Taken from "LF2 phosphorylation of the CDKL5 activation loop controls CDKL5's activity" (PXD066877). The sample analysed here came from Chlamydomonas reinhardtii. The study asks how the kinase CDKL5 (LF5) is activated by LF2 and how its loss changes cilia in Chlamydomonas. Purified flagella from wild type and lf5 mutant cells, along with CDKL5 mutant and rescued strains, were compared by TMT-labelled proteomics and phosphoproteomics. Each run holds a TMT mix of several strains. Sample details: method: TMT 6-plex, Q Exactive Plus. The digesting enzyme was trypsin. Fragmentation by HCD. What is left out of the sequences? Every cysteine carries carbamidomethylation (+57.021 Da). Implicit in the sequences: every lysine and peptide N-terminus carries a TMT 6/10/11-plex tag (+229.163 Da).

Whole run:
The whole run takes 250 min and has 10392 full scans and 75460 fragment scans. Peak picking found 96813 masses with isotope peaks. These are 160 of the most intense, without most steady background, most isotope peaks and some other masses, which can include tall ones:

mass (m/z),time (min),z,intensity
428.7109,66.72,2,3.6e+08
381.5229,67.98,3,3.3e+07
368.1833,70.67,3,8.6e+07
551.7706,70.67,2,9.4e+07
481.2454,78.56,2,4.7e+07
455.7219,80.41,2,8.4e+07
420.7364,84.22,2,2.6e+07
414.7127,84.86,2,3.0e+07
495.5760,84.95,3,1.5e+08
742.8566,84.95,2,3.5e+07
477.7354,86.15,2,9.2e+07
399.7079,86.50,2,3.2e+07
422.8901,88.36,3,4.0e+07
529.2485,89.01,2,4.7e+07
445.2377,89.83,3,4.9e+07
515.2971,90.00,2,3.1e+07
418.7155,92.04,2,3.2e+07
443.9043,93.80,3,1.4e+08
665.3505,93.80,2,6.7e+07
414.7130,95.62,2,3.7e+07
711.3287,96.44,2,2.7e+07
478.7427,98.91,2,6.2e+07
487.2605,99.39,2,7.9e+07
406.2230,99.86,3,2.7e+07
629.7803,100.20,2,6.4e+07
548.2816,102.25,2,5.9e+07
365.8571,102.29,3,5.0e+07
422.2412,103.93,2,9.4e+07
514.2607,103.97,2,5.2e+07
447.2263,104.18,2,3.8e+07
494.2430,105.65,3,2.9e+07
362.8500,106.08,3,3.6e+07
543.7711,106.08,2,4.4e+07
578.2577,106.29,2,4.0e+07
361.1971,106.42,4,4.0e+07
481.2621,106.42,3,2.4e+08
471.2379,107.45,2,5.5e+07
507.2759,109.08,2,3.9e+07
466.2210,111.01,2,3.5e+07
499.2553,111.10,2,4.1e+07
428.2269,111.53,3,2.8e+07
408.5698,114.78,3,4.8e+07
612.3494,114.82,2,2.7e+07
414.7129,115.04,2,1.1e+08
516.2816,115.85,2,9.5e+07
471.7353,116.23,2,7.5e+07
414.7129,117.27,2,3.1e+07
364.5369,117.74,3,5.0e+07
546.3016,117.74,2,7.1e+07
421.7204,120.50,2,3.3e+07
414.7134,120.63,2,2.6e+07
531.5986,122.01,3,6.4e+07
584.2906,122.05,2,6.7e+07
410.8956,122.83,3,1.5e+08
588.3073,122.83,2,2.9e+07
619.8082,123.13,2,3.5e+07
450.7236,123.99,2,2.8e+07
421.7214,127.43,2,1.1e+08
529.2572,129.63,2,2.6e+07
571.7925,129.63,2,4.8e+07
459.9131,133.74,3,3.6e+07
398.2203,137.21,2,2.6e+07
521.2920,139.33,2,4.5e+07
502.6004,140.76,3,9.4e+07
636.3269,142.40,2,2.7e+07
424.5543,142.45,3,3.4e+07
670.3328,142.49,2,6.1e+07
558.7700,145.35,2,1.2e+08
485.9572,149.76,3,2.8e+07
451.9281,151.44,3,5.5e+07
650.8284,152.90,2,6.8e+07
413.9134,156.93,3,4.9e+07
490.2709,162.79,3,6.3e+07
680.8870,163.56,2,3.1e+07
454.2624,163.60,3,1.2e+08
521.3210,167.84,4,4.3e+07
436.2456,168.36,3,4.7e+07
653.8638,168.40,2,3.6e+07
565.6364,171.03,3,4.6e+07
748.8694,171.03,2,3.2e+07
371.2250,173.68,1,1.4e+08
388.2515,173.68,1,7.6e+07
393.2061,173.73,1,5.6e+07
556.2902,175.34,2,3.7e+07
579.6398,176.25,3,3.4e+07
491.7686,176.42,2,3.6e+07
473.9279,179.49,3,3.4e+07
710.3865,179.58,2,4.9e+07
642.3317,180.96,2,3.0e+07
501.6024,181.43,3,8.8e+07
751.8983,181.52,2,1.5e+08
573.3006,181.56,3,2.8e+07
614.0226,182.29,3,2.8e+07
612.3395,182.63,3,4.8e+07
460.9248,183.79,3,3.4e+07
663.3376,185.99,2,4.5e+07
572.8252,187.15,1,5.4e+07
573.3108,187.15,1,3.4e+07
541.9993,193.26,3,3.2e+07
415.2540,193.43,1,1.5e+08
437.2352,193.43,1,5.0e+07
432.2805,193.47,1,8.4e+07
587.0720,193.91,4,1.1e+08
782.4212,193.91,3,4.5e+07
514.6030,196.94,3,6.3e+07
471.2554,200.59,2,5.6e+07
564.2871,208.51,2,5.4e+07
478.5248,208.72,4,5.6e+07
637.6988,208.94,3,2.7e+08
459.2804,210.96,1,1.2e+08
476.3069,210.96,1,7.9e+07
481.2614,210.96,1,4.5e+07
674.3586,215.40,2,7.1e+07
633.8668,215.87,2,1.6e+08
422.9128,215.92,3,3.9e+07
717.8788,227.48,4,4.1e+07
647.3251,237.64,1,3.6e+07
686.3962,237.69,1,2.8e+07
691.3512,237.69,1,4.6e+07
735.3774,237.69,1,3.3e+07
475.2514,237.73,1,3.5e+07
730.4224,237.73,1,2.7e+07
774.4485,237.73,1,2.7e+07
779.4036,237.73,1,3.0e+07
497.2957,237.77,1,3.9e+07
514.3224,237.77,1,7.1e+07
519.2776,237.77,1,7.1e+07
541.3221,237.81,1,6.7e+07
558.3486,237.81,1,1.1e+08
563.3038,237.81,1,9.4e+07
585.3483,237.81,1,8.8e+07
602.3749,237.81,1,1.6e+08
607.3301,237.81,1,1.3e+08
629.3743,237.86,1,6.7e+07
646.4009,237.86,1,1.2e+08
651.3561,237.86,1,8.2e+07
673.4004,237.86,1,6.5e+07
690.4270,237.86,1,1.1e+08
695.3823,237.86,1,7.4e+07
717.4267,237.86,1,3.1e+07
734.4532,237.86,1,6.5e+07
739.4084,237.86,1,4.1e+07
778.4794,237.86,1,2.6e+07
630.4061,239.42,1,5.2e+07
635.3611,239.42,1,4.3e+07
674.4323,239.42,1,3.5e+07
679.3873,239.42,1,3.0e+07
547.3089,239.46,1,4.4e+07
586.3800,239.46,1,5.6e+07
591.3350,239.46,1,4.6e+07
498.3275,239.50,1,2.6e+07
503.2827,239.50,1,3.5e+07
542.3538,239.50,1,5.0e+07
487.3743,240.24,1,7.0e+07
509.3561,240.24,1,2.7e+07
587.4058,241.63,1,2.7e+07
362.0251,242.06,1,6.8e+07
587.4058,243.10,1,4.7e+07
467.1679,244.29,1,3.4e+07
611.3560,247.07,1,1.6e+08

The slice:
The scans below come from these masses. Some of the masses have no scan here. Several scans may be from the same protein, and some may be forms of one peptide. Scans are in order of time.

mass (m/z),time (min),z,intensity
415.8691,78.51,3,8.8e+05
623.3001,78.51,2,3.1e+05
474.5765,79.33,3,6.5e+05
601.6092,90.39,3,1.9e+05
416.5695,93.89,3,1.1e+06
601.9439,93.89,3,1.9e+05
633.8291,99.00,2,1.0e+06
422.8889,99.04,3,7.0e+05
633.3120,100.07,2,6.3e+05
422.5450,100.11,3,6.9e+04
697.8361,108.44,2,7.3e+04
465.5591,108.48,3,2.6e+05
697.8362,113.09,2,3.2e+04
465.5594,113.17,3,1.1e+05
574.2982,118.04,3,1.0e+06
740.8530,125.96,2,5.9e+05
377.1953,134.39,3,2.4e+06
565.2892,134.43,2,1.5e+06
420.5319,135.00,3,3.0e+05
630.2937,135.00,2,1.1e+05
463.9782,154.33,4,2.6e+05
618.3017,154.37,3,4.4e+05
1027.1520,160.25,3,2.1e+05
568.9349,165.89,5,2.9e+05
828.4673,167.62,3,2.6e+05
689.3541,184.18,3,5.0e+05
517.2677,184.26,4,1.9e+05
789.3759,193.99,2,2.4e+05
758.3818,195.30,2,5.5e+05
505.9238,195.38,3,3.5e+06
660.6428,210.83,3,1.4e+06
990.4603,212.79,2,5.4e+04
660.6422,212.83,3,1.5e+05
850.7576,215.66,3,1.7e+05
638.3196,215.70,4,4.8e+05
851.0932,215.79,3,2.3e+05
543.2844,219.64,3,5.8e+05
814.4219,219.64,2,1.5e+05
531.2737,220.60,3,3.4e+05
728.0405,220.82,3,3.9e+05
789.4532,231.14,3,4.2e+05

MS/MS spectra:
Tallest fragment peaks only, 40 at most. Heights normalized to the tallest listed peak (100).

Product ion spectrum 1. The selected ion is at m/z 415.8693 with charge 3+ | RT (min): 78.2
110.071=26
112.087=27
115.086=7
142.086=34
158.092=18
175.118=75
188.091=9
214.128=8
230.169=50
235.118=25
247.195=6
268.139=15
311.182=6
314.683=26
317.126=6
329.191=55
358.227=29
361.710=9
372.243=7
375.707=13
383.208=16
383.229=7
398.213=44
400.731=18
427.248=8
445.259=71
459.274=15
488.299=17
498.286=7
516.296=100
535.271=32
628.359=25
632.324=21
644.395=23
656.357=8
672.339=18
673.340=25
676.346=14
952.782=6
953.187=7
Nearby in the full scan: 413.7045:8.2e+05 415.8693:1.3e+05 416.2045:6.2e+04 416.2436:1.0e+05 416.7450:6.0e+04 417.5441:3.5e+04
Best hit: QSAPHS(ph)PGR
Chance of being right: 99%
Identified fragments: {"110.07": "imm(H)", "112.09": "imm(R-NH3)", "158.09": "y1-NH3", "175.12": "y1", "214.13": "y2-H2O", "230.17": "cleaved tag", "235.12": "internal PH", "268.14": "y5-H3PO4(2+)", "311.18": "y3-H2O", "317.13": "y5(2+)", "329.19": "y3", "358.23": "b1", "375.71": "b5(2+)", "383.21": "parent-H3PO4(3+)", "398.21": "y4-H3PO4", "427.25": "b2-H2O", "445.26": "b2", "488.30": "a3", "498.29": "b3-H2O", "516.30": "b3", "535.27": "y5-H3PO4", "632.32": "y6-H3PO4"}

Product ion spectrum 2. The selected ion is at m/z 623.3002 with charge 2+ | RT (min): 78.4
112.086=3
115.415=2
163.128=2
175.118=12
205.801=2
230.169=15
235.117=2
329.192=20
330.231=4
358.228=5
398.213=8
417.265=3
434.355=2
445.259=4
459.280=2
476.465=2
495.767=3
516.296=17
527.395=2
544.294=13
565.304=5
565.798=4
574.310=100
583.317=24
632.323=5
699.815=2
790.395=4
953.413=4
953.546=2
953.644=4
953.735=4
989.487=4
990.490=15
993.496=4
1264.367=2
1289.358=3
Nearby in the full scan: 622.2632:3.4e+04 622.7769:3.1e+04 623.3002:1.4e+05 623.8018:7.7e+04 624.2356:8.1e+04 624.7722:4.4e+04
The same neutral mass as scan 1, at another charge and at about the same time. The peaks in common include that scan's b1, b2, b3, y1 and y3.
Best hit: QSAPHS(ph)PGR
Chance of being right: 99%
Identified fragments: {"112.09": "imm(R-NH3)", "175.12": "y1", "230.17": "cleaved tag", "235.12": "internal PH", "329.19": "y3", "330.23": "a1", "358.23": "b1", "398.21": "y4-H3PO4", "417.27": "a2", "445.26": "b2", "516.30": "b3", "574.31": "parent-H3PO4(2+)", "632.32": "y6-H3PO4", "790.40": "y8-H3PO4"}

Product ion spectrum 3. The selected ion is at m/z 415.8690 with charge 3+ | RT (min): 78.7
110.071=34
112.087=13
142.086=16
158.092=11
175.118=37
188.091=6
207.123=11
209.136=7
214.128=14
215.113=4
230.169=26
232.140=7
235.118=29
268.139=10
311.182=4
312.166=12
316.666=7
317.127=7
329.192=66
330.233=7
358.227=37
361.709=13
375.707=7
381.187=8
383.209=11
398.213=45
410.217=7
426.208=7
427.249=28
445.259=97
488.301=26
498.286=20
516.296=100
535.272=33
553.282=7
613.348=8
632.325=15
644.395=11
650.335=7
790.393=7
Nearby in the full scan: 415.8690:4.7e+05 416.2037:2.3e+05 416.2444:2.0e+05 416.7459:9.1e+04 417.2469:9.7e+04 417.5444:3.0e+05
The same neutral mass as scan 2, at another charge and at about the same time. Recurring here: scan 2's b1, b2, b3, y1 and y3.
Best hit: QSAPHS(ph)PGR
Chance of being right: 99%
Identified fragments: {"110.07": "imm(H)", "112.09": "imm(R-NH3)", "158.09": "y1-NH3", "175.12": "y1", "207.12": "internal PH-CO", "214.13": "y2-H2O", "215.11": "y2-NH3", "230.17": "cleaved tag", "232.14": "y2", "235.12": "internal PH", "268.14": "y5-H3PO4(2+)", "311.18": "y3-H2O", "312.17": "y3-NH3", "316.67": "y6-H3PO4(2+)", "317.13": "y5(2+)", "329.19": "y3", "330.23": "a1", "358.23": "b1", "375.71": "b5(2+)", "383.21": "parent-H3PO4(3+)", "398.21": "y4-H3PO4", "410.22": "b6-H3PO4(2+)", "427.25": "b2-H2O", "445.26": "b2", "488.30": "a3", "498.29": "b3-H2O", "516.30": "b3", "535.27": "y5-H3PO4", "613.35": "b4", "632.33": "y6-H3PO4", "790.39": "y8-H3PO4"}

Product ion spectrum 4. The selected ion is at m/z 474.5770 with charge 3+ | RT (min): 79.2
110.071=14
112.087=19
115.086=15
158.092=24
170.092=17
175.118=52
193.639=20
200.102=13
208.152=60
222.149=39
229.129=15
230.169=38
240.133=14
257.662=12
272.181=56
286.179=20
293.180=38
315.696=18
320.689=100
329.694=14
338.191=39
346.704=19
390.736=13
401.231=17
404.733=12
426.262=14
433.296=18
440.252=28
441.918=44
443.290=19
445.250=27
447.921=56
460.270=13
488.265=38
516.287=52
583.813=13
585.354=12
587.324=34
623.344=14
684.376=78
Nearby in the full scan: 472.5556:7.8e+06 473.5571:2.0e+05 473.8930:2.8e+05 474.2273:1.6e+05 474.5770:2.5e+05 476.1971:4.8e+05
Best hit: RGQS(ph)PAAAQAR
Chance of being right: 99%
Identified fragments: {"112.09": "imm(R-NH3)", "158.09": "y1-NH3", "175.12": "y1", "193.64": "b1(2+)", "200.10": "internal AQ", "222.15": "b2(2+)", "229.13": "y2-NH3", "230.17": "cleaved tag", "240.13": "internal PAA", "286.18": "b3(2+)", "320.69": "b4-H3PO4(2+)", "404.73": "b6-H3PO4(2+)", "426.26": "b2-NH3", "440.25": "b7-H3PO4(2+)", "441.92": "parent-H3PO4(3+)", "443.29": "b2", "445.25": "y4", "516.29": "y5", "587.32": "y6", "684.38": "y7"}

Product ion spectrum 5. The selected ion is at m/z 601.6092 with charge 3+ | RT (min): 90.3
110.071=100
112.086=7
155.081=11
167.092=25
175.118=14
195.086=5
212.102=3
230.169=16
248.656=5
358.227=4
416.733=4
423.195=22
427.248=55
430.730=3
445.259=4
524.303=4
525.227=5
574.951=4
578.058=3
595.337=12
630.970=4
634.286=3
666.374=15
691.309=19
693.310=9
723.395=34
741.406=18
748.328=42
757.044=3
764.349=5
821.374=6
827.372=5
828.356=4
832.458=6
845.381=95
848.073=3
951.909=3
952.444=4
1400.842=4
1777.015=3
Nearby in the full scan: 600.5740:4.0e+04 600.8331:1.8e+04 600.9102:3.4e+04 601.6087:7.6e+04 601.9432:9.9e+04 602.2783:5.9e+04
Best hit: AGS(ph)PAAGHPGGGGGSGSGR
Chance of being right: 99%
Identified fragments: {"110.07": "imm(H)", "112.09": "imm(R-NH3)", "155.08": "internal PG", "167.09": "internal GH-CO", "175.12": "y1", "195.09": "internal GH", "212.10": "internal PGG", "230.17": "cleaved tag", "358.23": "b2", "423.20": "y11(2+)", "427.25": "b3-H3PO4", "430.73": "b8-H3PO4(2+)", "524.30": "b4-H3PO4", "525.23": "b3", "595.34": "b5-H3PO4", "634.29": "y8", "666.37": "b6-H3PO4", "691.31": "y9", "693.31": "b5", "723.40": "b7-H3PO4", "748.33": "y10", "764.35": "b6", "821.37": "b7", "827.37": "y11-H2O", "828.36": "y11-NH3", "845.38": "y11"}

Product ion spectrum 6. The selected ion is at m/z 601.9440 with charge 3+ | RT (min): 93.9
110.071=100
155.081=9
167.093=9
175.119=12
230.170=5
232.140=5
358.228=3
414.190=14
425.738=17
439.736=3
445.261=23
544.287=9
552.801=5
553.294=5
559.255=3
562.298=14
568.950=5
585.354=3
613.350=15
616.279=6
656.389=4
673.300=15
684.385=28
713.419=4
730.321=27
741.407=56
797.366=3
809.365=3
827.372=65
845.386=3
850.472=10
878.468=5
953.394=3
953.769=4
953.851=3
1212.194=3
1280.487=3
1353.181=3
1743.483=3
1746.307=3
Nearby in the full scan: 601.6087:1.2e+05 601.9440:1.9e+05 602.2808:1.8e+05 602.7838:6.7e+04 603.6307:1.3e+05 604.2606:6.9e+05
Best hit: AGSPAAGHPGGGGGSGS(ph)GR isolated at M+1
Chance of being right: 55%
Other possibilities: AGSPAAGHPGGGGGS(ph)GSGR isolated at M+1 (45%)
Too few site-determining ions to place the modification firmly.
Identified fragments (first sequence): {"110.07": "imm(H)", "155.08": "internal PG", "175.12": "y1", "230.17": "cleaved tag", "232.14": "y2", "358.23": "b2", "414.19": "y11-H3PO4(2+)", "439.74": "b8(2+)", "445.26": "b3", "559.26": "y7-H3PO4", "568.95": "parent-H3PO4(3+)", "585.35": "a5", "613.35": "b5", "616.28": "y8-H3PO4", "656.39": "a6", "673.30": "y9-H3PO4", "684.39": "b6", "730.32": "y10-H3PO4", "741.41": "b7", "827.37": "y11-H3PO4", "850.47": "a8", "878.47": "b8"}

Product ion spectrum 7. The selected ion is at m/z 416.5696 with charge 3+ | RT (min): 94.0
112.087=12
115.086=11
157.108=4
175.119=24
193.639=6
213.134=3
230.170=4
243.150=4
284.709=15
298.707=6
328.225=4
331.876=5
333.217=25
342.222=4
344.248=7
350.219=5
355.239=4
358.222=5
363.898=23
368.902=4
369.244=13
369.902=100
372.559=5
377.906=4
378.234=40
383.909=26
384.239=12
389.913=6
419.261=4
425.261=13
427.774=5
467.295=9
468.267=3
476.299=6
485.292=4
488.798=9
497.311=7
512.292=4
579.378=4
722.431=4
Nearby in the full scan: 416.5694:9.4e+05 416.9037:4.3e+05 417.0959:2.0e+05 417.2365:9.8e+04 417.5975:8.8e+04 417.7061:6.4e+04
Best hit: RPLS(ph)PGRR
Chance of being right: 65%
Other possibilities: anything else (35%)
Identified fragments: {"112.09": "imm(R-NH3)", "157.11": "y1-H2O", "175.12": "y1", "193.64": "b1(2+)", "230.17": "cleaved tag", "243.15": "y4(2+)", "298.71": "b3(2+)", "333.22": "b4-H3PO4(2+)", "383.91": "parent-H3PO4(3+)", "468.27": "y4-NH3", "485.29": "y4", "579.38": "b3-NH3"}

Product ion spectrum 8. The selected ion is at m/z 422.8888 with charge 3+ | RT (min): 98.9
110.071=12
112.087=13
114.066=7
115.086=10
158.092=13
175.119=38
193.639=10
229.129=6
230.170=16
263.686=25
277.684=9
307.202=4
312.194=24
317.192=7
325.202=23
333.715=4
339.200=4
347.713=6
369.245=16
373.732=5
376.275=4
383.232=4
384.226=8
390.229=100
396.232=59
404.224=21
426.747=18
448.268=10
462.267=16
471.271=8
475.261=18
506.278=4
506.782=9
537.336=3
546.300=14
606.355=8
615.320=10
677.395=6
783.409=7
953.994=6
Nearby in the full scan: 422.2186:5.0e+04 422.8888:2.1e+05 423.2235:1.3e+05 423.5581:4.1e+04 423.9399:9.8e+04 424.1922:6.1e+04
Best hit: RPAS(ph)AASAAR
Chance of being right: 99%
Identified fragments: {"112.09": "imm(R-NH3)", "158.09": "y1-NH3", "175.12": "y1", "193.64": "b1(2+)", "229.13": "y2-NH3", "230.17": "cleaved tag", "277.68": "b3(2+)", "312.19": "b4-H3PO4(2+)", "317.19": "y3", "347.71": "b5-H3PO4(2+)", "383.23": "b6-H3PO4(2+)", "390.23": "parent-H3PO4(3+)", "404.22": "y4", "426.75": "b7-H3PO4(2+)", "462.27": "b8-H3PO4(2+)", "475.26": "y5", "537.34": "b3-NH3", "546.30": "y6", "615.32": "y7-H3PO4", "783.41": "y9-H3PO4"}

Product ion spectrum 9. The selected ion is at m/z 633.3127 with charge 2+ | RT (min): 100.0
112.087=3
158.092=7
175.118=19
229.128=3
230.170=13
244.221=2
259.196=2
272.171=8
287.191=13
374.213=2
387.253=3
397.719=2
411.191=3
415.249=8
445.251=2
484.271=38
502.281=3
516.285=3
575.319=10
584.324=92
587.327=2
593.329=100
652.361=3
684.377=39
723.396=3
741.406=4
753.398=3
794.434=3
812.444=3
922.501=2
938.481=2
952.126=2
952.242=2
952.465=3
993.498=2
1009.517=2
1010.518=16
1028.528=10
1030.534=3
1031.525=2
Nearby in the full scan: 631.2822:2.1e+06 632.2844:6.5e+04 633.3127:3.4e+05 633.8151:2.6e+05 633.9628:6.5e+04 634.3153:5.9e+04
Compared with scan 4, this peptide measures about 156.10 Da lighter. Shared peaks include that scan's y1, y4, y5, y6 and y7. Moved by the same mass: scan 4's b2 to 287.19 (b1 here).
Best hit: GQS(ph)PAAAQAR
Chance of being right: 99%
Identified fragments: {"112.09": "imm(R-NH3)", "158.09": "y1-NH3", "175.12": "y1", "229.13": "y2-NH3", "230.17": "cleaved tag", "259.20": "a1", "287.19": "b1", "374.21": "y3", "387.25": "a2", "415.25": "b2", "445.25": "y4", "484.27": "b3-H3PO4", "516.29": "y5", "584.32": "parent-H3PO4(2+)", "587.33": "y6", "652.36": "b5-H3PO4", "684.38": "y7", "723.40": "b6-H3PO4", "753.40": "y8-H3PO4", "794.43": "b7-H3PO4"}

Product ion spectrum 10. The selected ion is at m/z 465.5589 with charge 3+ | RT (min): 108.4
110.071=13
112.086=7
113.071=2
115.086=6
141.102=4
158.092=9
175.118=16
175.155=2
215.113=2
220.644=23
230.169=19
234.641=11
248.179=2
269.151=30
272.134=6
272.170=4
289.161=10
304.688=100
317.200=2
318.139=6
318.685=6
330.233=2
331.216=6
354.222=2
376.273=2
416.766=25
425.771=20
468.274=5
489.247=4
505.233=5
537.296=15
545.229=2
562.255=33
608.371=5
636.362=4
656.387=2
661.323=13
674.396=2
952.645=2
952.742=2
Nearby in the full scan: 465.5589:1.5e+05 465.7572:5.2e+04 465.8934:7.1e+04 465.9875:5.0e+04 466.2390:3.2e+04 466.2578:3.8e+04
Best hit: THS(ph)VVGSEGGR
Chance of being right: 99%
Identified fragments: {"110.07": "imm(H)", "112.09": "imm(R-NH3)", "158.09": "y1-NH3", "175.12": "y1", "215.11": "y2-NH3", "230.17": "cleaved tag", "234.64": "b2(2+)", "269.15": "b3-H3PO4(2+)", "272.13": "y3-NH3", "289.16": "y3", "318.14": "b3(2+)", "318.69": "b4-H3PO4(2+)", "331.22": "b1", "468.27": "b2", "505.23": "y5", "537.30": "b3-H3PO4", "545.23": "y6-NH3", "562.26": "y6", "636.36": "b4-H3PO4", "661.32": "y7"}

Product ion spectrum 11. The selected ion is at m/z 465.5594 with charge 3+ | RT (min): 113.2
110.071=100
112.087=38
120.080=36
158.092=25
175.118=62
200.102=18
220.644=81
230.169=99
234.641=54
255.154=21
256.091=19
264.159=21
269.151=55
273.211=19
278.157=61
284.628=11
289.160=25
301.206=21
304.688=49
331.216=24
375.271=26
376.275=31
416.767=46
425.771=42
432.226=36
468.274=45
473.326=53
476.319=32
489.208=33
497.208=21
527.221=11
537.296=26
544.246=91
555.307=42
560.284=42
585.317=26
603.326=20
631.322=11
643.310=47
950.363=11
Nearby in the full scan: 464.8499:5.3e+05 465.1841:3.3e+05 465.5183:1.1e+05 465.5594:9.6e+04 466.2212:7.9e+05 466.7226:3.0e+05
The same precursor as scan 10, but 5 min later. A modification may sit on another residue here, which would move the fragments between the two sites. The peaks in common include scan 10's b1, b2, b2(2+), y1 and y3.
Best hit: THSVVGS(ph)EGGR
Chance of being right: 99%
Identified fragments: {"110.07": "imm(H)", "112.09": "imm(R-NH3)", "158.09": "y1-NH3", "175.12": "y1", "230.17": "cleaved tag", "234.64": "b2(2+)", "269.15": "b3-H2O(2+)", "278.16": "b3(2+)", "289.16": "y3", "331.22": "b1", "468.27": "b2", "537.30": "b3-H2O", "544.25": "y6-H3PO4", "555.31": "b3", "643.31": "y7-H3PO4"}

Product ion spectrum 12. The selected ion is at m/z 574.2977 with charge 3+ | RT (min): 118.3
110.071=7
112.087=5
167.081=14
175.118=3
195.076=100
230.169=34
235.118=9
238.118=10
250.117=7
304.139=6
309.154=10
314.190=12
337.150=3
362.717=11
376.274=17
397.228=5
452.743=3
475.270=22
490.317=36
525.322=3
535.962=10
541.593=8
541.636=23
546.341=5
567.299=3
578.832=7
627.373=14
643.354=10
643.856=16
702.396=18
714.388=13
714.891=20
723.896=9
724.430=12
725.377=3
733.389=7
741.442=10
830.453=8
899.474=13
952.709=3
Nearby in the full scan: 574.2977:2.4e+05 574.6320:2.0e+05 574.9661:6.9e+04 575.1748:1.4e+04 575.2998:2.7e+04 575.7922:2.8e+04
Best hit: SGTVQQS(ph)PHNK
Chance of being right: 99%
Identified fragments: {"110.07": "imm(H)", "230.17": "cleaved tag", "314.19": "y3(2+)", "362.72": "y4(2+)", "376.27": "y1", "397.23": "y5-H3PO4(2+)", "475.27": "b3", "490.32": "y2", "541.64": "parent-H3PO4(3+)", "567.30": "b9-H3PO4(2+)", "627.37": "y3", "702.40": "b5", "724.43": "y4", "830.45": "b6", "899.47": "b7-H3PO4"}

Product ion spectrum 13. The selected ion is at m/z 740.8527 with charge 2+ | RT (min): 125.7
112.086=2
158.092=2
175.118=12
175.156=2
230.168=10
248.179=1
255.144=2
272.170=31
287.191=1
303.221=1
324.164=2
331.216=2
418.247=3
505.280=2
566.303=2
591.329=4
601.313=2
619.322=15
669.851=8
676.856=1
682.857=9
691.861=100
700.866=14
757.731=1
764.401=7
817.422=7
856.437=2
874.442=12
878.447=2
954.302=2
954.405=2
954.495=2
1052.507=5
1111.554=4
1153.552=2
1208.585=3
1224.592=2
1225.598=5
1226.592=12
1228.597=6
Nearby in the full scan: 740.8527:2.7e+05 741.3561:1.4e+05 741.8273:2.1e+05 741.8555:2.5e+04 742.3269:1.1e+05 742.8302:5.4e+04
Best hit: TSSNPTGPAS(ph)PR
Chance of being right: 99%
Identified fragments: {"112.09": "imm(R-NH3)", "158.09": "y1-NH3", "175.12": "y1", "230.17": "cleaved tag", "255.14": "y2-NH3", "272.17": "y2", "303.22": "a1", "331.22": "b1", "418.25": "b2", "505.28": "b3", "566.30": "y6-H3PO4", "591.33": "a4", "601.31": "b4-H2O", "619.32": "b4", "691.86": "parent-H3PO4(2+)", "764.40": "y8-H3PO4", "817.42": "b6", "856.44": "b7-H2O", "874.44": "b7", "878.45": "y9-H3PO4", "1052.51": "y11-H3PO4", "1111.55": "b10-H3PO4"}

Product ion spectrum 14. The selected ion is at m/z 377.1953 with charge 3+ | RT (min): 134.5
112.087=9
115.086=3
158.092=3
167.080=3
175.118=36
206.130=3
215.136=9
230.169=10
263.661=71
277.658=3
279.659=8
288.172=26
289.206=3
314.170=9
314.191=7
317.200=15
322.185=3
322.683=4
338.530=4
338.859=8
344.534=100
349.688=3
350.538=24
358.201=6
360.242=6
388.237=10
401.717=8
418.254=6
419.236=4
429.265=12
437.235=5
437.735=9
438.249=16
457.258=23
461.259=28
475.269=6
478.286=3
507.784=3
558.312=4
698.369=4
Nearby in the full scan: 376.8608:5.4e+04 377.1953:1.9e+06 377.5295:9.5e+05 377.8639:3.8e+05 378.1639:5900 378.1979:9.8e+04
Best hit: SAS(ph)PFRR
Chance of being right: 99%
Identified fragments: {"112.09": "imm(R-NH3)", "158.09": "y1-NH3", "175.12": "y1", "230.17": "cleaved tag", "279.66": "y4-NH3(2+)", "288.17": "y4(2+)", "289.21": "a1", "314.19": "y2-NH3", "317.20": "b1", "322.68": "y5-H3PO4(2+)", "344.53": "parent-H3PO4(3+)", "358.20": "y6-H3PO4(2+)", "360.24": "a2", "388.24": "b2", "457.26": "b3-H3PO4", "461.26": "y3-NH3", "478.29": "y3", "558.31": "y4-NH3"}

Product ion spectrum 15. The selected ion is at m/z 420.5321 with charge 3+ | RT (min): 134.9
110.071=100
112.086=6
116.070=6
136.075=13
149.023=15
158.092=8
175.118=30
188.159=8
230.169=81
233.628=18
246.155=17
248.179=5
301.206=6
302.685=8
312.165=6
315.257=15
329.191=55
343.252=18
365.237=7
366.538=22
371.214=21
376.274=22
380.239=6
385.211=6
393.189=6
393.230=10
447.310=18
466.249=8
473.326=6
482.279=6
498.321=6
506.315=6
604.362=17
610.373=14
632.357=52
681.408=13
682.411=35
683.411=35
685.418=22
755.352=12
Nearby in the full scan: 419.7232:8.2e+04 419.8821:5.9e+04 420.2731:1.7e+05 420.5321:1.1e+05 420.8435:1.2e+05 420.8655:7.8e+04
Best hit: IYS(ph)GHM(ox)AR
Chance of being right: 99%
Identified fragments: {"110.07": "imm(H)", "112.09": "imm(R-NH3)", "136.08": "imm(Y)", "158.09": "y1-NH3", "175.12": "y1", "230.17": "cleaved tag", "246.16": "y2", "315.26": "a1", "329.19": "y3-CH4SO", "343.25": "b1", "385.21": "b5-H3PO4(2+)", "393.19": "y3", "466.25": "y4-CH4SO", "506.32": "b2", "632.36": "b4-H3PO4"}

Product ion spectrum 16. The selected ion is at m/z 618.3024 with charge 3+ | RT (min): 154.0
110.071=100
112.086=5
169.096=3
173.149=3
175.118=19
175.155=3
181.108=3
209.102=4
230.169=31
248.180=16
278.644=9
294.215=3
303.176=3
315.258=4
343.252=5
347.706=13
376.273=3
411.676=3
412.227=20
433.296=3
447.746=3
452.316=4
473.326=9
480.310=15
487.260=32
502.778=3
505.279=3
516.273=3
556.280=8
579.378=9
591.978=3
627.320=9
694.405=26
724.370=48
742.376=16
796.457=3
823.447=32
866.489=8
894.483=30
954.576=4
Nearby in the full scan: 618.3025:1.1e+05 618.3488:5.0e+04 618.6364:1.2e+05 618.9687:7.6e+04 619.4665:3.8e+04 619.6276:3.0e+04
Best hit: LHVDEAHPAS(ph)PSQR
Chance of being right: 98%
Identified fragments: {"110.07": "imm(H)", "112.09": "imm(R-NH3)", "169.10": "internal PA", "175.12": "y1", "181.11": "internal AH-CO", "209.10": "internal AH", "230.17": "cleaved tag", "278.64": "y5-H3PO4(2+)", "303.18": "y2", "315.26": "a1", "343.25": "b1", "347.71": "b4(2+)", "411.68": "y7(2+)", "412.23": "b5(2+)", "447.75": "b6(2+)", "452.32": "a2", "480.31": "b2", "487.26": "y4", "516.27": "b7(2+)", "556.28": "y5-H3PO4", "579.38": "b3", "627.32": "y6-H3PO4", "694.41": "b4", "724.37": "y7-H3PO4", "823.45": "b5", "866.49": "a6", "894.48": "b6"}

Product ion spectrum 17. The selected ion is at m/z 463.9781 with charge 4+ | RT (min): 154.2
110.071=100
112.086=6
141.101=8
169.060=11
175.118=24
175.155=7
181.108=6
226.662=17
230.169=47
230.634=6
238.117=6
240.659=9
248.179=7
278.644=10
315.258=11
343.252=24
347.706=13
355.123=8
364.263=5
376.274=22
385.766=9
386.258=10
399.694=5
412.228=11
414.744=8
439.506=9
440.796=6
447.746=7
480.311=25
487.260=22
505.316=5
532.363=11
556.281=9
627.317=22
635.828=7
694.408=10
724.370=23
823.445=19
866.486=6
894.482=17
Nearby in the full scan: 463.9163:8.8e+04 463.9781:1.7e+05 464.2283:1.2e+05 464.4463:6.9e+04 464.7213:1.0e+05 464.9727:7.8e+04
The same neutral mass as scan 16, at another charge and at about the same time. The peaks in common include scan 16's b4, b4(2+), b5, b5(2+), b6, b6(2+), y1 and y4.
Best hit: LHVDEAHPAS(ph)PSQR
Chance of being right: 99%
Identified fragments: {"110.07": "imm(H)", "112.09": "imm(R-NH3)", "175.12": "y1", "230.17": "cleaved tag", "240.66": "b2(2+)", "278.64": "y5-H3PO4(2+)", "315.26": "a1", "343.25": "b1", "347.71": "b4(2+)", "412.23": "b5(2+)", "447.75": "b6(2+)", "480.31": "b2", "487.26": "y4", "556.28": "y5-H3PO4", "627.32": "y6-H3PO4", "694.41": "b4", "724.37": "y7-H3PO4", "823.45": "b5", "866.49": "a6", "894.48": "b6"}

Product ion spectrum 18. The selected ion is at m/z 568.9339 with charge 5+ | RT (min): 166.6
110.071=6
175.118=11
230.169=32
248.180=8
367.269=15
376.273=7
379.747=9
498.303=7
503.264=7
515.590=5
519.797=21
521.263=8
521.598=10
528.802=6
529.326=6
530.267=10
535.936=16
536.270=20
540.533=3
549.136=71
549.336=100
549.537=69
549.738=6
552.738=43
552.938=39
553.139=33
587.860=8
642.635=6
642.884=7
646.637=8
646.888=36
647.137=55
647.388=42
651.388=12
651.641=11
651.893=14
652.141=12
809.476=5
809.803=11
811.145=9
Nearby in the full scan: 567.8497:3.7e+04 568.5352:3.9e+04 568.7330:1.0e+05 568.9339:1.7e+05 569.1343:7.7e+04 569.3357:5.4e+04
Best hit: GGGKPGT(ph)AGSKPGTADKK isolated at M+1
Chance of being right: 25%
Other possibilities: GGGKPGTAGS(ph)KPGTADKK isolated at M+1 (10%); anything else (65%)
Too few site-determining ions to place the modification firmly.
Identified fragments (first sequence): {"230.17": "cleaved tag", "367.27": "y2(2+)", "376.27": "y1", "379.75": "b4(2+)", "498.30": "b7-H3PO4(2+)", "549.14": "parent-H3PO4(5+)", "549.34": "parent-H3PO4(5+) 13C", "549.54": "parent-H3PO4(5+) 13C2", "549.74": "parent-H3PO4(5+) 13C3", "587.86": "y7(2+)"}

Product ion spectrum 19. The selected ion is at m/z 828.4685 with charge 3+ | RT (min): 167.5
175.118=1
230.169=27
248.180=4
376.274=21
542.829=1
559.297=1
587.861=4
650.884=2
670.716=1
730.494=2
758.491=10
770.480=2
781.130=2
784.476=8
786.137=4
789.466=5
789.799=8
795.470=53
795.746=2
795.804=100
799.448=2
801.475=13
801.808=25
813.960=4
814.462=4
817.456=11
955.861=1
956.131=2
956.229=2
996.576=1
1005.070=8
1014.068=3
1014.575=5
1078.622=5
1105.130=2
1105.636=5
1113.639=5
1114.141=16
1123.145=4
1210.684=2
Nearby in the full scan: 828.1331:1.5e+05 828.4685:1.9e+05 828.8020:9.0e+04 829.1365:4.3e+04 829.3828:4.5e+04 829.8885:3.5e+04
Best hit: GGGKPGTAGS(ph)KPGTADK isolated at M+1
Chance of being right: 90%
Identified fragments: {"230.17": "cleaved tag", "376.27": "y1", "542.83": "b8(2+)", "587.86": "y7(2+)", "650.88": "y9-H3PO4(2+)", "730.49": "a4", "758.49": "b4", "784.48": "b11-H3PO4(2+)", "795.47": "parent-H3PO4(3+)", "795.80": "parent-H3PO4(3+) 13C", "799.45": "y6-H2O", "813.96": "y13-H3PO4(2+)", "814.46": "y13-H3PO4(2+) 13C", "817.46": "y6", "996.58": "b7-NH3", "1005.07": "b16-H3PO4(2+)", "1210.68": "b10-H3PO4"}

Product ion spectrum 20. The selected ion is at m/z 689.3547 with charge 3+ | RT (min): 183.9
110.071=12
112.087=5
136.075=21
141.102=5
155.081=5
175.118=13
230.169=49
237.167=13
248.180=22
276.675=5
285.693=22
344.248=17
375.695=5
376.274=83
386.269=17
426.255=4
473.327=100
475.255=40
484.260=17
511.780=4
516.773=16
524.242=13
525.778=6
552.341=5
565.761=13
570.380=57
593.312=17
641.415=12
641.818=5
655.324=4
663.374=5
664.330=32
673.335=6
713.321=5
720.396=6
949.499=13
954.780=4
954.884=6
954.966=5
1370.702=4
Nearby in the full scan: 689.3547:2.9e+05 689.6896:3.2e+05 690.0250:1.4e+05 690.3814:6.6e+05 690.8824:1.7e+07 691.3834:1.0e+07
Best hit: RPS(ph)GAGPDTYNAPPK
Chance of being right: 99%
Identified fragments: {"112.09": "imm(R-NH3)", "136.08": "imm(Y)", "155.08": "internal GP", "230.17": "cleaved tag", "237.17": "y2(2+)", "276.68": "b3-H3PO4(2+)", "285.69": "y3(2+)", "376.27": "y1", "386.27": "b1", "473.33": "y2", "475.26": "b8-H3PO4(2+)", "524.24": "b8(2+)", "525.78": "b9-H3PO4(2+)", "552.34": "b3-H3PO4", "565.76": "b9-H2O(2+)", "570.38": "y3", "641.42": "y4", "664.33": "b11-H3PO4(2+)", "713.32": "b11(2+)", "949.50": "b8-H3PO4"}

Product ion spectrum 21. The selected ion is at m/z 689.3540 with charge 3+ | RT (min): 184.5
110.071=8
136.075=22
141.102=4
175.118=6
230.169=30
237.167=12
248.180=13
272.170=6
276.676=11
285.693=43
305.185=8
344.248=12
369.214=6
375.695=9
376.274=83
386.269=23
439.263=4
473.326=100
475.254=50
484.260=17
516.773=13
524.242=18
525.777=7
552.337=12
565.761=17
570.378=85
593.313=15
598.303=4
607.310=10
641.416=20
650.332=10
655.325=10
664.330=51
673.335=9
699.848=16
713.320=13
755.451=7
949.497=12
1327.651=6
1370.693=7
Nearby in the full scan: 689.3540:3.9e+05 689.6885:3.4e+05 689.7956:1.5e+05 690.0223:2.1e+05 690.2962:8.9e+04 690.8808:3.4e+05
The same precursor as scan 20. Recurring here: that scan's b8(2+), b11(2+), y1, y2, y2(2+), y3, y3(2+) and y4.
Best hit: RPS(ph)GAGPDTYNAPPK
Chance of being right: 99%
Identified fragments: {"136.08": "imm(Y)", "230.17": "cleaved tag", "237.17": "y2(2+)", "276.68": "b3-H3PO4(2+)", "285.69": "y3(2+)", "305.19": "b4-H3PO4(2+)", "369.21": "b6-H3PO4(2+)", "376.27": "y1", "386.27": "b1", "473.33": "y2", "475.25": "b8-H3PO4(2+)", "524.24": "b8(2+)", "525.78": "b9-H3PO4(2+)", "565.76": "b9-H2O(2+)", "570.38": "y3", "607.31": "b10-H3PO4(2+)", "641.42": "y4", "664.33": "b11-H3PO4(2+)", "699.85": "b12-H3PO4(2+)", "713.32": "b11(2+)", "755.45": "y5", "949.50": "b8-H3PO4", "1327.65": "b11-H3PO4"}

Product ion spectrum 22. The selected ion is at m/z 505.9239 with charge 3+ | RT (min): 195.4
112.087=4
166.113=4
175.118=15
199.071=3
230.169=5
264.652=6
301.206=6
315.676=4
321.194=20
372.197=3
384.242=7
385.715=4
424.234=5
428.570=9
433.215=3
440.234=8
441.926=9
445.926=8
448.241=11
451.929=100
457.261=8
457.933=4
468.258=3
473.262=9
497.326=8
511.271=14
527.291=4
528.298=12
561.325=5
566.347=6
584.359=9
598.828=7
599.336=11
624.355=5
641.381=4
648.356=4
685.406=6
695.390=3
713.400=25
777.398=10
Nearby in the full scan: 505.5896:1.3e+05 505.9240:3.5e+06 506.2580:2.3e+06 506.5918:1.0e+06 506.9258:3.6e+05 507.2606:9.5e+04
Best hit: AM(ox)LSELAGS(ph)RR
Chance of being right: 99%
Identified fragments: {"112.09": "imm(R-NH3)", "166.11": "y2(2+)", "175.12": "y1", "230.17": "cleaved tag", "264.65": "y5-H3PO4(2+)", "301.21": "b1", "321.19": "y6-H3PO4(2+)", "384.24": "b2-CH4SO", "385.72": "y7-H3PO4(2+)", "448.24": "b2", "457.26": "y4-H3PO4", "473.26": "parent-H3PO4(3+)", "497.33": "b3-CH4SO", "528.30": "y5-H3PO4", "561.33": "b3", "584.36": "b4-CH4SO", "641.38": "y6-H3PO4", "648.36": "b4", "713.40": "b5-CH4SO", "777.40": "b5"}

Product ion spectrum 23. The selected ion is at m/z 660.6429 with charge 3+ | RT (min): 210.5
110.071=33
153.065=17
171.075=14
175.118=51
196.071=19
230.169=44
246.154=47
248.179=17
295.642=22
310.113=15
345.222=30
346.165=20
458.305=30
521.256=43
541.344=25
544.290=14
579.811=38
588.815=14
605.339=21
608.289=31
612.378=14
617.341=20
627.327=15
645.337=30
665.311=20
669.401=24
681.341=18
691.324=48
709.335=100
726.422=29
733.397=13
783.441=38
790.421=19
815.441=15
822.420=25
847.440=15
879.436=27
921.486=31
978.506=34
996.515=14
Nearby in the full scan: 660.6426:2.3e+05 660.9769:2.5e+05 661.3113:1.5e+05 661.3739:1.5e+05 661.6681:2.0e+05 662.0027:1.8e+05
Best hit: SM(ox)GSTLGSS(ph)GGGAM(ox)LVAR
Chance of being right: 60%
Other possibilities: SM(ox)GSTLGS(ph)SGGGAM(ox)LVAR (40%)
Too few site-determining ions to place the modification firmly.
Identified fragments (first sequence): {"175.12": "y1", "230.17": "cleaved tag", "246.15": "y2", "345.22": "y3", "458.31": "y4", "521.26": "b3", "541.34": "y5-CH4SO", "544.29": "b4-CH4SO", "605.34": "y5", "608.29": "b4", "612.38": "y6-CH4SO", "645.34": "b5-CH4SO", "669.40": "y7-CH4SO", "681.34": "y15-H3PO4(2+)", "691.32": "b5-H2O", "709.34": "b5", "726.42": "y8-CH4SO", "733.40": "y7", "783.44": "y9-CH4SO", "790.42": "y8", "815.44": "b7-CH4SO", "822.42": "b6", "847.44": "y9", "879.44": "b7"}

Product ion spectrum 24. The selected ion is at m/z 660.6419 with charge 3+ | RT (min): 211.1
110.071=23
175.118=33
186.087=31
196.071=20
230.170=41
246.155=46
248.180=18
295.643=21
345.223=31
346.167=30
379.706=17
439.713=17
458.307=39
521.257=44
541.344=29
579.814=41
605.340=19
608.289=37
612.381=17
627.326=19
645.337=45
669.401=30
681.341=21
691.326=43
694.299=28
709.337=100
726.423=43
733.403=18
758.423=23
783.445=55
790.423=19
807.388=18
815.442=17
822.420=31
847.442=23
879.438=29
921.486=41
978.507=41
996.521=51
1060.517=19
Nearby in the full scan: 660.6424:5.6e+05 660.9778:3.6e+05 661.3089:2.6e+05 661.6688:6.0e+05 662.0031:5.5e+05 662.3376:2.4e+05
Best hit: SM(ox)GSTLGSS(ph)GGGAM(ox)LVAR
Chance of being right: 60%
Other possibilities: SM(ox)GSTLGS(ph)SGGGAM(ox)LVAR (35%)
Too few site-determining ions to place the modification firmly.
Identified fragments (first sequence): {"175.12": "y1", "186.09": "internal GGA", "230.17": "cleaved tag", "246.16": "y2", "345.22": "y3", "458.31": "y4", "521.26": "b3", "541.34": "y5-CH4SO", "605.34": "y5", "608.29": "b4", "612.38": "y6-CH4SO", "645.34": "b5-CH4SO", "669.40": "y7-CH4SO", "681.34": "y15-H3PO4(2+)", "691.33": "b5-H2O", "709.34": "b5", "726.42": "y8-CH4SO", "733.40": "y7", "758.42": "b6-CH4SO", "783.45": "y9-CH4SO", "790.42": "y8", "815.44": "b7-CH4SO", "822.42": "b6", "847.44": "y9", "879.44": "b7", "1060.52": "y12-H3PO4"}

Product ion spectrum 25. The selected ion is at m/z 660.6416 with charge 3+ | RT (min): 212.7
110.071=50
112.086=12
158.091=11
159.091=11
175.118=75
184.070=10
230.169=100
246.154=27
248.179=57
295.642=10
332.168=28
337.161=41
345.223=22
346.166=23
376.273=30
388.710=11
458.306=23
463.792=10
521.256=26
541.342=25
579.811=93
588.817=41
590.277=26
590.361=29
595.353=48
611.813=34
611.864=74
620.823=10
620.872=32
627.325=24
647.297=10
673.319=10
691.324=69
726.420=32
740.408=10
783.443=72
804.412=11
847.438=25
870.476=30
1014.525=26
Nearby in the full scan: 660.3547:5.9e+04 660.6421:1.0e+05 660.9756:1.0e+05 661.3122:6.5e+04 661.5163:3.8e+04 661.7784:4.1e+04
Best hit: SM(ox)GS(ph)TLGSSGGGAM(ox)LVAR
Chance of being right: 85%
Other possibilities: SM(ox)GST(ph)LGSSGGGAM(ox)LVAR (10%)
Too few site-determining ions to place the modification firmly.
Identified fragments (first sequence): {"112.09": "imm(R-NH3)", "158.09": "y1-NH3", "175.12": "y1", "230.17": "cleaved tag", "246.15": "y2", "345.22": "y3", "458.31": "y4", "521.26": "b3", "541.34": "y5-CH4SO", "590.28": "b4-H3PO4", "691.32": "b5-H3PO4", "726.42": "y8-CH4SO", "783.44": "y9-CH4SO", "804.41": "b6-H3PO4", "847.44": "y9", "870.48": "y10-CH4SO", "1014.53": "y12-CH4SO"}

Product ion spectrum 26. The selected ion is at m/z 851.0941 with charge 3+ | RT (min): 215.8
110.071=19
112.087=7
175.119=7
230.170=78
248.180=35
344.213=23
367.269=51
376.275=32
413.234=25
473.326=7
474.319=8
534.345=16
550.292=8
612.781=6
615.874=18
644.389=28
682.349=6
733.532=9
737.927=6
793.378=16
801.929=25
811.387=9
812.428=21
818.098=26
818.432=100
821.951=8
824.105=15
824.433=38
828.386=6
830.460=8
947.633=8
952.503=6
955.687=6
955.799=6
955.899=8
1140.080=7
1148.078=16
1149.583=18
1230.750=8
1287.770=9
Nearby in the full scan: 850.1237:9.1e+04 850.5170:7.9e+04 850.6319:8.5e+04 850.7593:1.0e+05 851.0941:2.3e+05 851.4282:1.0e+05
Best hit: NS(ph)HAGDEGWGPGEVDKK isolated at M+1
Chance of being right: 99%
Identified fragments: {"110.07": "imm(H)", "230.17": "cleaved tag", "344.21": "b1", "367.27": "y2(2+)", "376.28": "y1", "413.23": "b2-H3PO4", "474.32": "y4(2+)", "550.29": "b3-H3PO4", "615.87": "y7(2+)", "644.39": "y8(2+)", "733.53": "y2", "793.38": "b6-H3PO4", "818.10": "parent-H3PO4(3+)", "818.43": "parent-H3PO4(3+) 13C", "821.95": "y11-NH3(2+)", "830.46": "y11(2+)", "947.63": "y4", "1230.75": "y7", "1287.77": "y8"}

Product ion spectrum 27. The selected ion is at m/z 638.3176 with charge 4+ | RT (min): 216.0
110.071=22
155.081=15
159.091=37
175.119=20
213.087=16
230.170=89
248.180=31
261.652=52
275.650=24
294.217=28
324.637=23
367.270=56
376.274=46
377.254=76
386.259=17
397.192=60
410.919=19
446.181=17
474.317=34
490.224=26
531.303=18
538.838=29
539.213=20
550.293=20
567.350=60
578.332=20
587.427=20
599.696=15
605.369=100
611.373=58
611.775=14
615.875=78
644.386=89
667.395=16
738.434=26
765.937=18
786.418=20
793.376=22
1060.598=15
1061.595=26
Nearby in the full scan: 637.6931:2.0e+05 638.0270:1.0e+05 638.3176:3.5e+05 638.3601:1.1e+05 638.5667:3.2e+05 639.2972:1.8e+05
Best hit: NS(ph)HAGDEGWGPGEVDKK
Chance of being right: 99%
Identified fragments: {"110.07": "imm(H)", "155.08": "internal GP", "159.09": "imm(W)", "230.17": "cleaved tag", "275.65": "b3-H3PO4(2+)", "324.64": "b3(2+)", "367.27": "y2(2+)", "376.27": "y1", "397.19": "b6-H3PO4(2+)", "410.92": "y7(3+)", "446.18": "b6(2+)", "474.32": "y4(2+)", "490.22": "b8-H3PO4(2+)", "538.84": "y5(2+)", "539.21": "b8(2+)", "550.29": "b3-H3PO4", "567.35": "y6(2+)", "611.78": "b10-H3PO4(2+)", "615.88": "y7(2+)", "644.39": "y8(2+)", "765.94": "y10(2+)", "793.38": "b6-H3PO4"}

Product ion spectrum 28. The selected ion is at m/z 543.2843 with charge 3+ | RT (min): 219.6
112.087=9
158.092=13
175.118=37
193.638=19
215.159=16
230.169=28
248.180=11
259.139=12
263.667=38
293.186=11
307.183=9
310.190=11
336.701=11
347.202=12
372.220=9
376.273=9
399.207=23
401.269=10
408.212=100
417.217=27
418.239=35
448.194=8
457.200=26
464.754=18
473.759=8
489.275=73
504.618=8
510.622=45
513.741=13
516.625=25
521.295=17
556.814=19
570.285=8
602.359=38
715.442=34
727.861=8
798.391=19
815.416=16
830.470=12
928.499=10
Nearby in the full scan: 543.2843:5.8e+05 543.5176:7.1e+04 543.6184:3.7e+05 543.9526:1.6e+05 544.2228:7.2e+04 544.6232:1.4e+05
Best hit: RAS(ph)SSDLLAAATR
Chance of being right: 95%
Identified fragments: {"112.09": "imm(R-NH3)", "158.09": "y1-NH3", "175.12": "y1", "193.64": "b1(2+)", "230.17": "cleaved tag", "259.14": "y2-NH3", "263.67": "b3-H3PO4(2+)", "307.18": "b4-H3PO4(2+)", "347.20": "y3", "408.21": "b6-H3PO4(2+)", "418.24": "y4", "448.19": "b6-H2O(2+)", "457.20": "b6(2+)", "464.75": "b7-H3PO4(2+)", "489.28": "y5", "510.62": "parent-H3PO4(3+)", "513.74": "b7(2+)", "521.30": "b8-H3PO4(2+)", "556.81": "b9-H3PO4(2+)", "570.29": "b8(2+)", "602.36": "y6", "715.44": "y7", "815.42": "b6-H3PO4", "830.47": "y8", "928.50": "b7-H3PO4"}

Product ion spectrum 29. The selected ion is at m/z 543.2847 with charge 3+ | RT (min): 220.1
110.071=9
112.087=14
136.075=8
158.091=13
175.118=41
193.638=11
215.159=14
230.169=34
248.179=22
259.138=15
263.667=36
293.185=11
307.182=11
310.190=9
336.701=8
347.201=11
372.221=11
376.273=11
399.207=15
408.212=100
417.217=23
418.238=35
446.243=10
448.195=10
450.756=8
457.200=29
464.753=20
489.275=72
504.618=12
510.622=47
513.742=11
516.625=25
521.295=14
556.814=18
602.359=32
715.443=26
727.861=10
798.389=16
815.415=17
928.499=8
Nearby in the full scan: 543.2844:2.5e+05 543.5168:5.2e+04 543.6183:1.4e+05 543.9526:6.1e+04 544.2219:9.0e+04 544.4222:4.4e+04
The same precursor as scan 28. The peaks in common include scan 28's b6(2+), b7(2+), y1, y3, y4, y5, y6 and y7.
Best hit: RAS(ph)SSDLLAAATR
Chance of being right: 95%
Other possibilities: RASS(ph)SDLLAAATR (5%)
Too few site-determining ions to place the modification firmly.
Identified fragments (first sequence): {"112.09": "imm(R-NH3)", "158.09": "y1-NH3", "175.12": "y1", "193.64": "b1(2+)", "230.17": "cleaved tag", "259.14": "y2-NH3", "263.67": "b3-H3PO4(2+)", "307.18": "b4-H3PO4(2+)", "347.20": "y3", "408.21": "b6-H3PO4(2+)", "418.24": "y4", "448.20": "b6-H2O(2+)", "457.20": "b6(2+)", "464.75": "b7-H3PO4(2+)", "489.28": "y5", "510.62": "parent-H3PO4(3+)", "513.74": "b7(2+)", "521.30": "b8-H3PO4(2+)", "556.81": "b9-H3PO4(2+)", "602.36": "y6", "715.44": "y7", "815.42": "b6-H3PO4", "928.50": "b7-H3PO4"}

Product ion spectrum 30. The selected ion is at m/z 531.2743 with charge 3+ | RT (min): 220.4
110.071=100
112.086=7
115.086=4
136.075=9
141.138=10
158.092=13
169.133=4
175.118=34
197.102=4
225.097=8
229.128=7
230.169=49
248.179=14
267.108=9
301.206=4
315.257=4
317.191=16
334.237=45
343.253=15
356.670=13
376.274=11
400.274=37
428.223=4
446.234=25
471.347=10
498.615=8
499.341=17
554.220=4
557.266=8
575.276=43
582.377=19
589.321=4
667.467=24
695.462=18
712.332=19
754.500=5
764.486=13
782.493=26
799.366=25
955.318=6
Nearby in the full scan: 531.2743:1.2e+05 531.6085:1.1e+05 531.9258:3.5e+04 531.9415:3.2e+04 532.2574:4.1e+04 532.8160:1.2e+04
Best hit: LGVT(ph)LSHEEAAR
Chance of being right: 99%
Identified fragments: {"110.07": "imm(H)", "112.09": "imm(R-NH3)", "158.09": "y1-NH3", "175.12": "y1", "197.10": "internal SH-CO", "225.10": "internal SH", "229.13": "y2-NH3", "230.17": "cleaved tag", "267.11": "internal HE", "315.26": "a1", "317.19": "y3", "343.25": "b1", "356.67": "y6(2+)", "400.27": "b2", "428.22": "y4-H2O", "446.23": "y4", "471.35": "a3", "498.62": "parent-H3PO4(3+)", "499.34": "b3", "557.27": "y5-H2O", "575.28": "y5", "582.38": "b4-H3PO4", "589.32": "b9-H3PO4(2+)", "695.46": "b5-H3PO4", "712.33": "y6", "782.49": "b6-H3PO4", "799.37": "y7"}

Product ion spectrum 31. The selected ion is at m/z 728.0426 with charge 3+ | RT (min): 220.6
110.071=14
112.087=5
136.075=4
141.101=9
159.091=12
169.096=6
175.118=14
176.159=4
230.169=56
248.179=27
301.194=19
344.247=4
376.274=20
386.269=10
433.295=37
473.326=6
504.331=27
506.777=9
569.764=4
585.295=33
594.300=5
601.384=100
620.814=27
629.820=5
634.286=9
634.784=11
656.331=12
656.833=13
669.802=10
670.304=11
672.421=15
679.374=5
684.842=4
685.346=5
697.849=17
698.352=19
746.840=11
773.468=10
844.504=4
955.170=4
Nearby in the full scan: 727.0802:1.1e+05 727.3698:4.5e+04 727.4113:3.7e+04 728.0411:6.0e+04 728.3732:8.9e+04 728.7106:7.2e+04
Best hit: RPSTS(ph)GGWEAATAPAGK
Chance of being right: 50%
Other possibilities: RPS(ph)TSGGWEAATAPAGK (25%); RPST(ph)SGGWEAATAPAGK (20%)
Too few site-determining ions to place the modification firmly.
Identified fragments (first sequence): {"112.09": "imm(R-NH3)", "141.10": "internal AP-CO", "159.09": "imm(W)", "169.10": "internal AP", "230.17": "cleaved tag", "301.19": "y4(2+)", "376.27": "y1", "386.27": "b1", "433.30": "y2", "504.33": "y3", "569.76": "b8(2+)", "585.30": "b9-H3PO4(2+)", "601.38": "y4", "620.81": "b10-H3PO4(2+)", "634.29": "b9(2+)", "634.78": "b9(2+) 13C", "656.33": "b11-H3PO4(2+)", "656.83": "b11-H3PO4(2+) 13C", "669.80": "b10(2+)", "670.30": "b10(2+) 13C", "672.42": "y5", "746.84": "b12-H2O(2+)", "773.47": "y6", "844.50": "y7"}

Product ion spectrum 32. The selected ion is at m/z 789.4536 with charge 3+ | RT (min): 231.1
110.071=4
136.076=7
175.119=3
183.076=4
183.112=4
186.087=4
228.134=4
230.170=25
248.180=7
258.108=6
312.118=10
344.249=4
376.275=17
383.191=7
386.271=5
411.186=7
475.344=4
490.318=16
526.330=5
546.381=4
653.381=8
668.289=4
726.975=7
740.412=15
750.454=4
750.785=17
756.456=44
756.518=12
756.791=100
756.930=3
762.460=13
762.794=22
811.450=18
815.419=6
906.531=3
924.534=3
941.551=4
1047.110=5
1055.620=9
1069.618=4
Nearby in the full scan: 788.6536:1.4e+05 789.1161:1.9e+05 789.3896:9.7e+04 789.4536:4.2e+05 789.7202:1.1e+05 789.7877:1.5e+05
Best hit: RAS(ph)SSDLLAAATRPLAVK isolated at M+1
Chance of being right: 45%
Other possibilities: RASSS(ph)DLLAAATRPLAVK isolated at M+1 (25%); RASS(ph)SDLLAAATRPLAVK isolated at M+1 (20%)
Too few site-determining ions to place the modification firmly.
Identified fragments (first sequence): {"230.17": "cleaved tag", "376.28": "y1", "386.27": "b1", "475.34": "y2", "526.33": "b3-H3PO4", "546.38": "y3", "726.98": "y12(2+)", "756.46": "parent-H3PO4(3+)", "756.52": "y5", "756.79": "parent-H3PO4(3+) 13C", "815.42": "b6-H3PO4", "941.55": "y17-H3PO4(2+)"}

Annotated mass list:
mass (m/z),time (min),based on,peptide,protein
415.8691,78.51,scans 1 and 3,QSAPHS(ph)PGR,Flagellar associated protein (A0A2K3CS70)
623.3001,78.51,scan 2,QSAPHS(ph)PGR,Flagellar associated protein (A0A2K3CS70)
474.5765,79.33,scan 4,RGQS(ph)PAAAQAR,Flagellar associated protein (A0A2K3CS70)
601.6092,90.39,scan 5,AGS(ph)PAAGHPGGGGGSGSGR,Tubulin tyrosine ligase (A0A2K3E3N5)
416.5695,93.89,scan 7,RPLS(ph)PGRR (uncertain),"EF-hand domain-containing protein (A0A2K3DSF6), if the peptide is right"
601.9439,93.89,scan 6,AGSPAAGHPGGGGGSGS(ph)GR isolated at M+1 (site uncertain),Tubulin tyrosine ligase (A0A2K3E3N5)
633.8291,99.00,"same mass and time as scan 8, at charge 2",RPAS(ph)AASAAR,Tubulin tyrosine ligase (A0A2K3E3N5)
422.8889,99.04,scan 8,RPAS(ph)AASAAR,Tubulin tyrosine ligase (A0A2K3E3N5)
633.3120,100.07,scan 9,GQS(ph)PAAAQAR,Flagellar associated protein (A0A2K3CS70)
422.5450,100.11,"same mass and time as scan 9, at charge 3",GQS(ph)PAAAQAR,Flagellar associated protein (A0A2K3CS70)
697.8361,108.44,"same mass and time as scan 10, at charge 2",THS(ph)VVGSEGGR,Flagellar associated protein (A0A2K3CS70)
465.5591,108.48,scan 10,THS(ph)VVGSEGGR,Flagellar associated protein (A0A2K3CS70)
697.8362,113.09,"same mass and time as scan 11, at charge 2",THSVVGS(ph)EGGR,Flagellar associated protein (A0A2K3CS70)
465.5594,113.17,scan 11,THSVVGS(ph)EGGR,Flagellar associated protein (A0A2K3CS70)
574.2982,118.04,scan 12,SGTVQQS(ph)PHNK,Flagellar associated protein (A0A2K3CS70)
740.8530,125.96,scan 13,TSSNPTGPAS(ph)PR,Tubulin tyrosine ligase (A0A2K3E3N5)
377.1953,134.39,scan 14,SAS(ph)PFRR,Flagellar associated protein (A0A2K3CS70)
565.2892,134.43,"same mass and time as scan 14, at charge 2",SAS(ph)PFRR,Flagellar associated protein (A0A2K3CS70)
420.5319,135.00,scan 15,IYS(ph)GHM(ox)AR,Tubulin tyrosine ligase (A0A2K3E3N5)
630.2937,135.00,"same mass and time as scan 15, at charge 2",IYS(ph)GHM(ox)AR,Tubulin tyrosine ligase (A0A2K3E3N5)
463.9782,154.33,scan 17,LHVDEAHPAS(ph)PSQR,Flagellar associated protein (A0A2K3CS70)
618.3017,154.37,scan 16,LHVDEAHPAS(ph)PSQR,Flagellar associated protein (A0A2K3CS70)
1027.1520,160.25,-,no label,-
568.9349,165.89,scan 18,GGGKPGT(ph)AGSKPGTADKK isolated at M+1 (only a guess),"DRC11, if the peptide is right"
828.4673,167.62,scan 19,GGGKPGTAGS(ph)KPGTADK isolated at M+1,DRC11
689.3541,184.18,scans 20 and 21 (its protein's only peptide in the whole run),RPS(ph)GAGPDTYNAPPK,EF-hand domain-containing protein (A0A2K3CSE6) (rests on one peptide)
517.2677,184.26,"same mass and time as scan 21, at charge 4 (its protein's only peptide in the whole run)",RPS(ph)GAGPDTYNAPPK,EF-hand domain-containing protein (A0A2K3CSE6) (rests on one peptide)
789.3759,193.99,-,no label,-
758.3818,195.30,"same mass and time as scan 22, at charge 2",AM(ox)LSELAGS(ph)RR,EF-hand domain-containing protein (A0A2K3DSF6)
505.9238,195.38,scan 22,AM(ox)LSELAGS(ph)RR,EF-hand domain-containing protein (A0A2K3DSF6)
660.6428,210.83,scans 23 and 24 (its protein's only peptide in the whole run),SM(ox)GSTLGSS(ph)GGGAM(ox)LVAR (site uncertain),Uncharacterized protein (A8JCJ2) (rests on one peptide)
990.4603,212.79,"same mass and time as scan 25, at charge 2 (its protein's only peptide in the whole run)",SM(ox)GS(ph)TLGSSGGGAM(ox)LVAR (site uncertain),Uncharacterized protein (A8JCJ2) (rests on one peptide)
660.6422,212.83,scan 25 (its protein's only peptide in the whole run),SM(ox)GS(ph)TLGSSGGGAM(ox)LVAR (site uncertain),Uncharacterized protein (A8JCJ2) (rests on one peptide)
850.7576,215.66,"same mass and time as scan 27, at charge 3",NS(ph)HAGDEGWGPGEVDKK,Flagellar associated protein (A0A2K3CS70)
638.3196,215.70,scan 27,NS(ph)HAGDEGWGPGEVDKK,Flagellar associated protein (A0A2K3CS70)
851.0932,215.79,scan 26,NS(ph)HAGDEGWGPGEVDKK isolated at M+1,Flagellar associated protein (A0A2K3CS70)
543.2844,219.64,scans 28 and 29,RAS(ph)SSDLLAAATR,Flagellar associated protein (A0A2K3CS70)
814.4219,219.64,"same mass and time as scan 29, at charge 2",RAS(ph)SSDLLAAATR (site uncertain),Flagellar associated protein (A0A2K3CS70)
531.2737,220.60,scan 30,LGVT(ph)LSHEEAAR,DRC11
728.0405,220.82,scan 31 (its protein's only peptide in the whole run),RPSTS(ph)GGWEAATAPAGK (site uncertain),C2HC/C3H-type domain-containing protein (A0A2K3DY33) (rests on one peptide)
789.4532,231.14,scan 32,RAS(ph)SSDLLAAATRPLAVK isolated at M+1 (site uncertain),Flagellar associated protein (A0A2K3CS70)

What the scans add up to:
- Scans 1, 2, 3, 4, 9, 10, 11, 12, 14, 16, 17, 26, 27, 28, 29 and 32: 10 peptides of Flagellar associated protein (CHLRE_16g696050v5, A0A2K3CS70). These scans cover residues 94-104, 387-397, 764-794, 800-808, 850-860, 1319-1325 and 1631-1648 of its 1690 residues.
- Scans 5, 6, 8, 13 and 15: 4 peptides of Tubulin tyrosine ligase (CHLRE_02g146650v5, A0A2K3E3N5). These scans cover residues 770-777, 786-804, 863-872 and 1274-1285 of its 1613 residues.
- Scans 19 and 30: 2 peptides of Dynein regulatory complex protein 11 (DRC11, A8IHT2). These scans cover residues 193-204 and 521-537 of its 555 residues. Scan 18 may belong here too.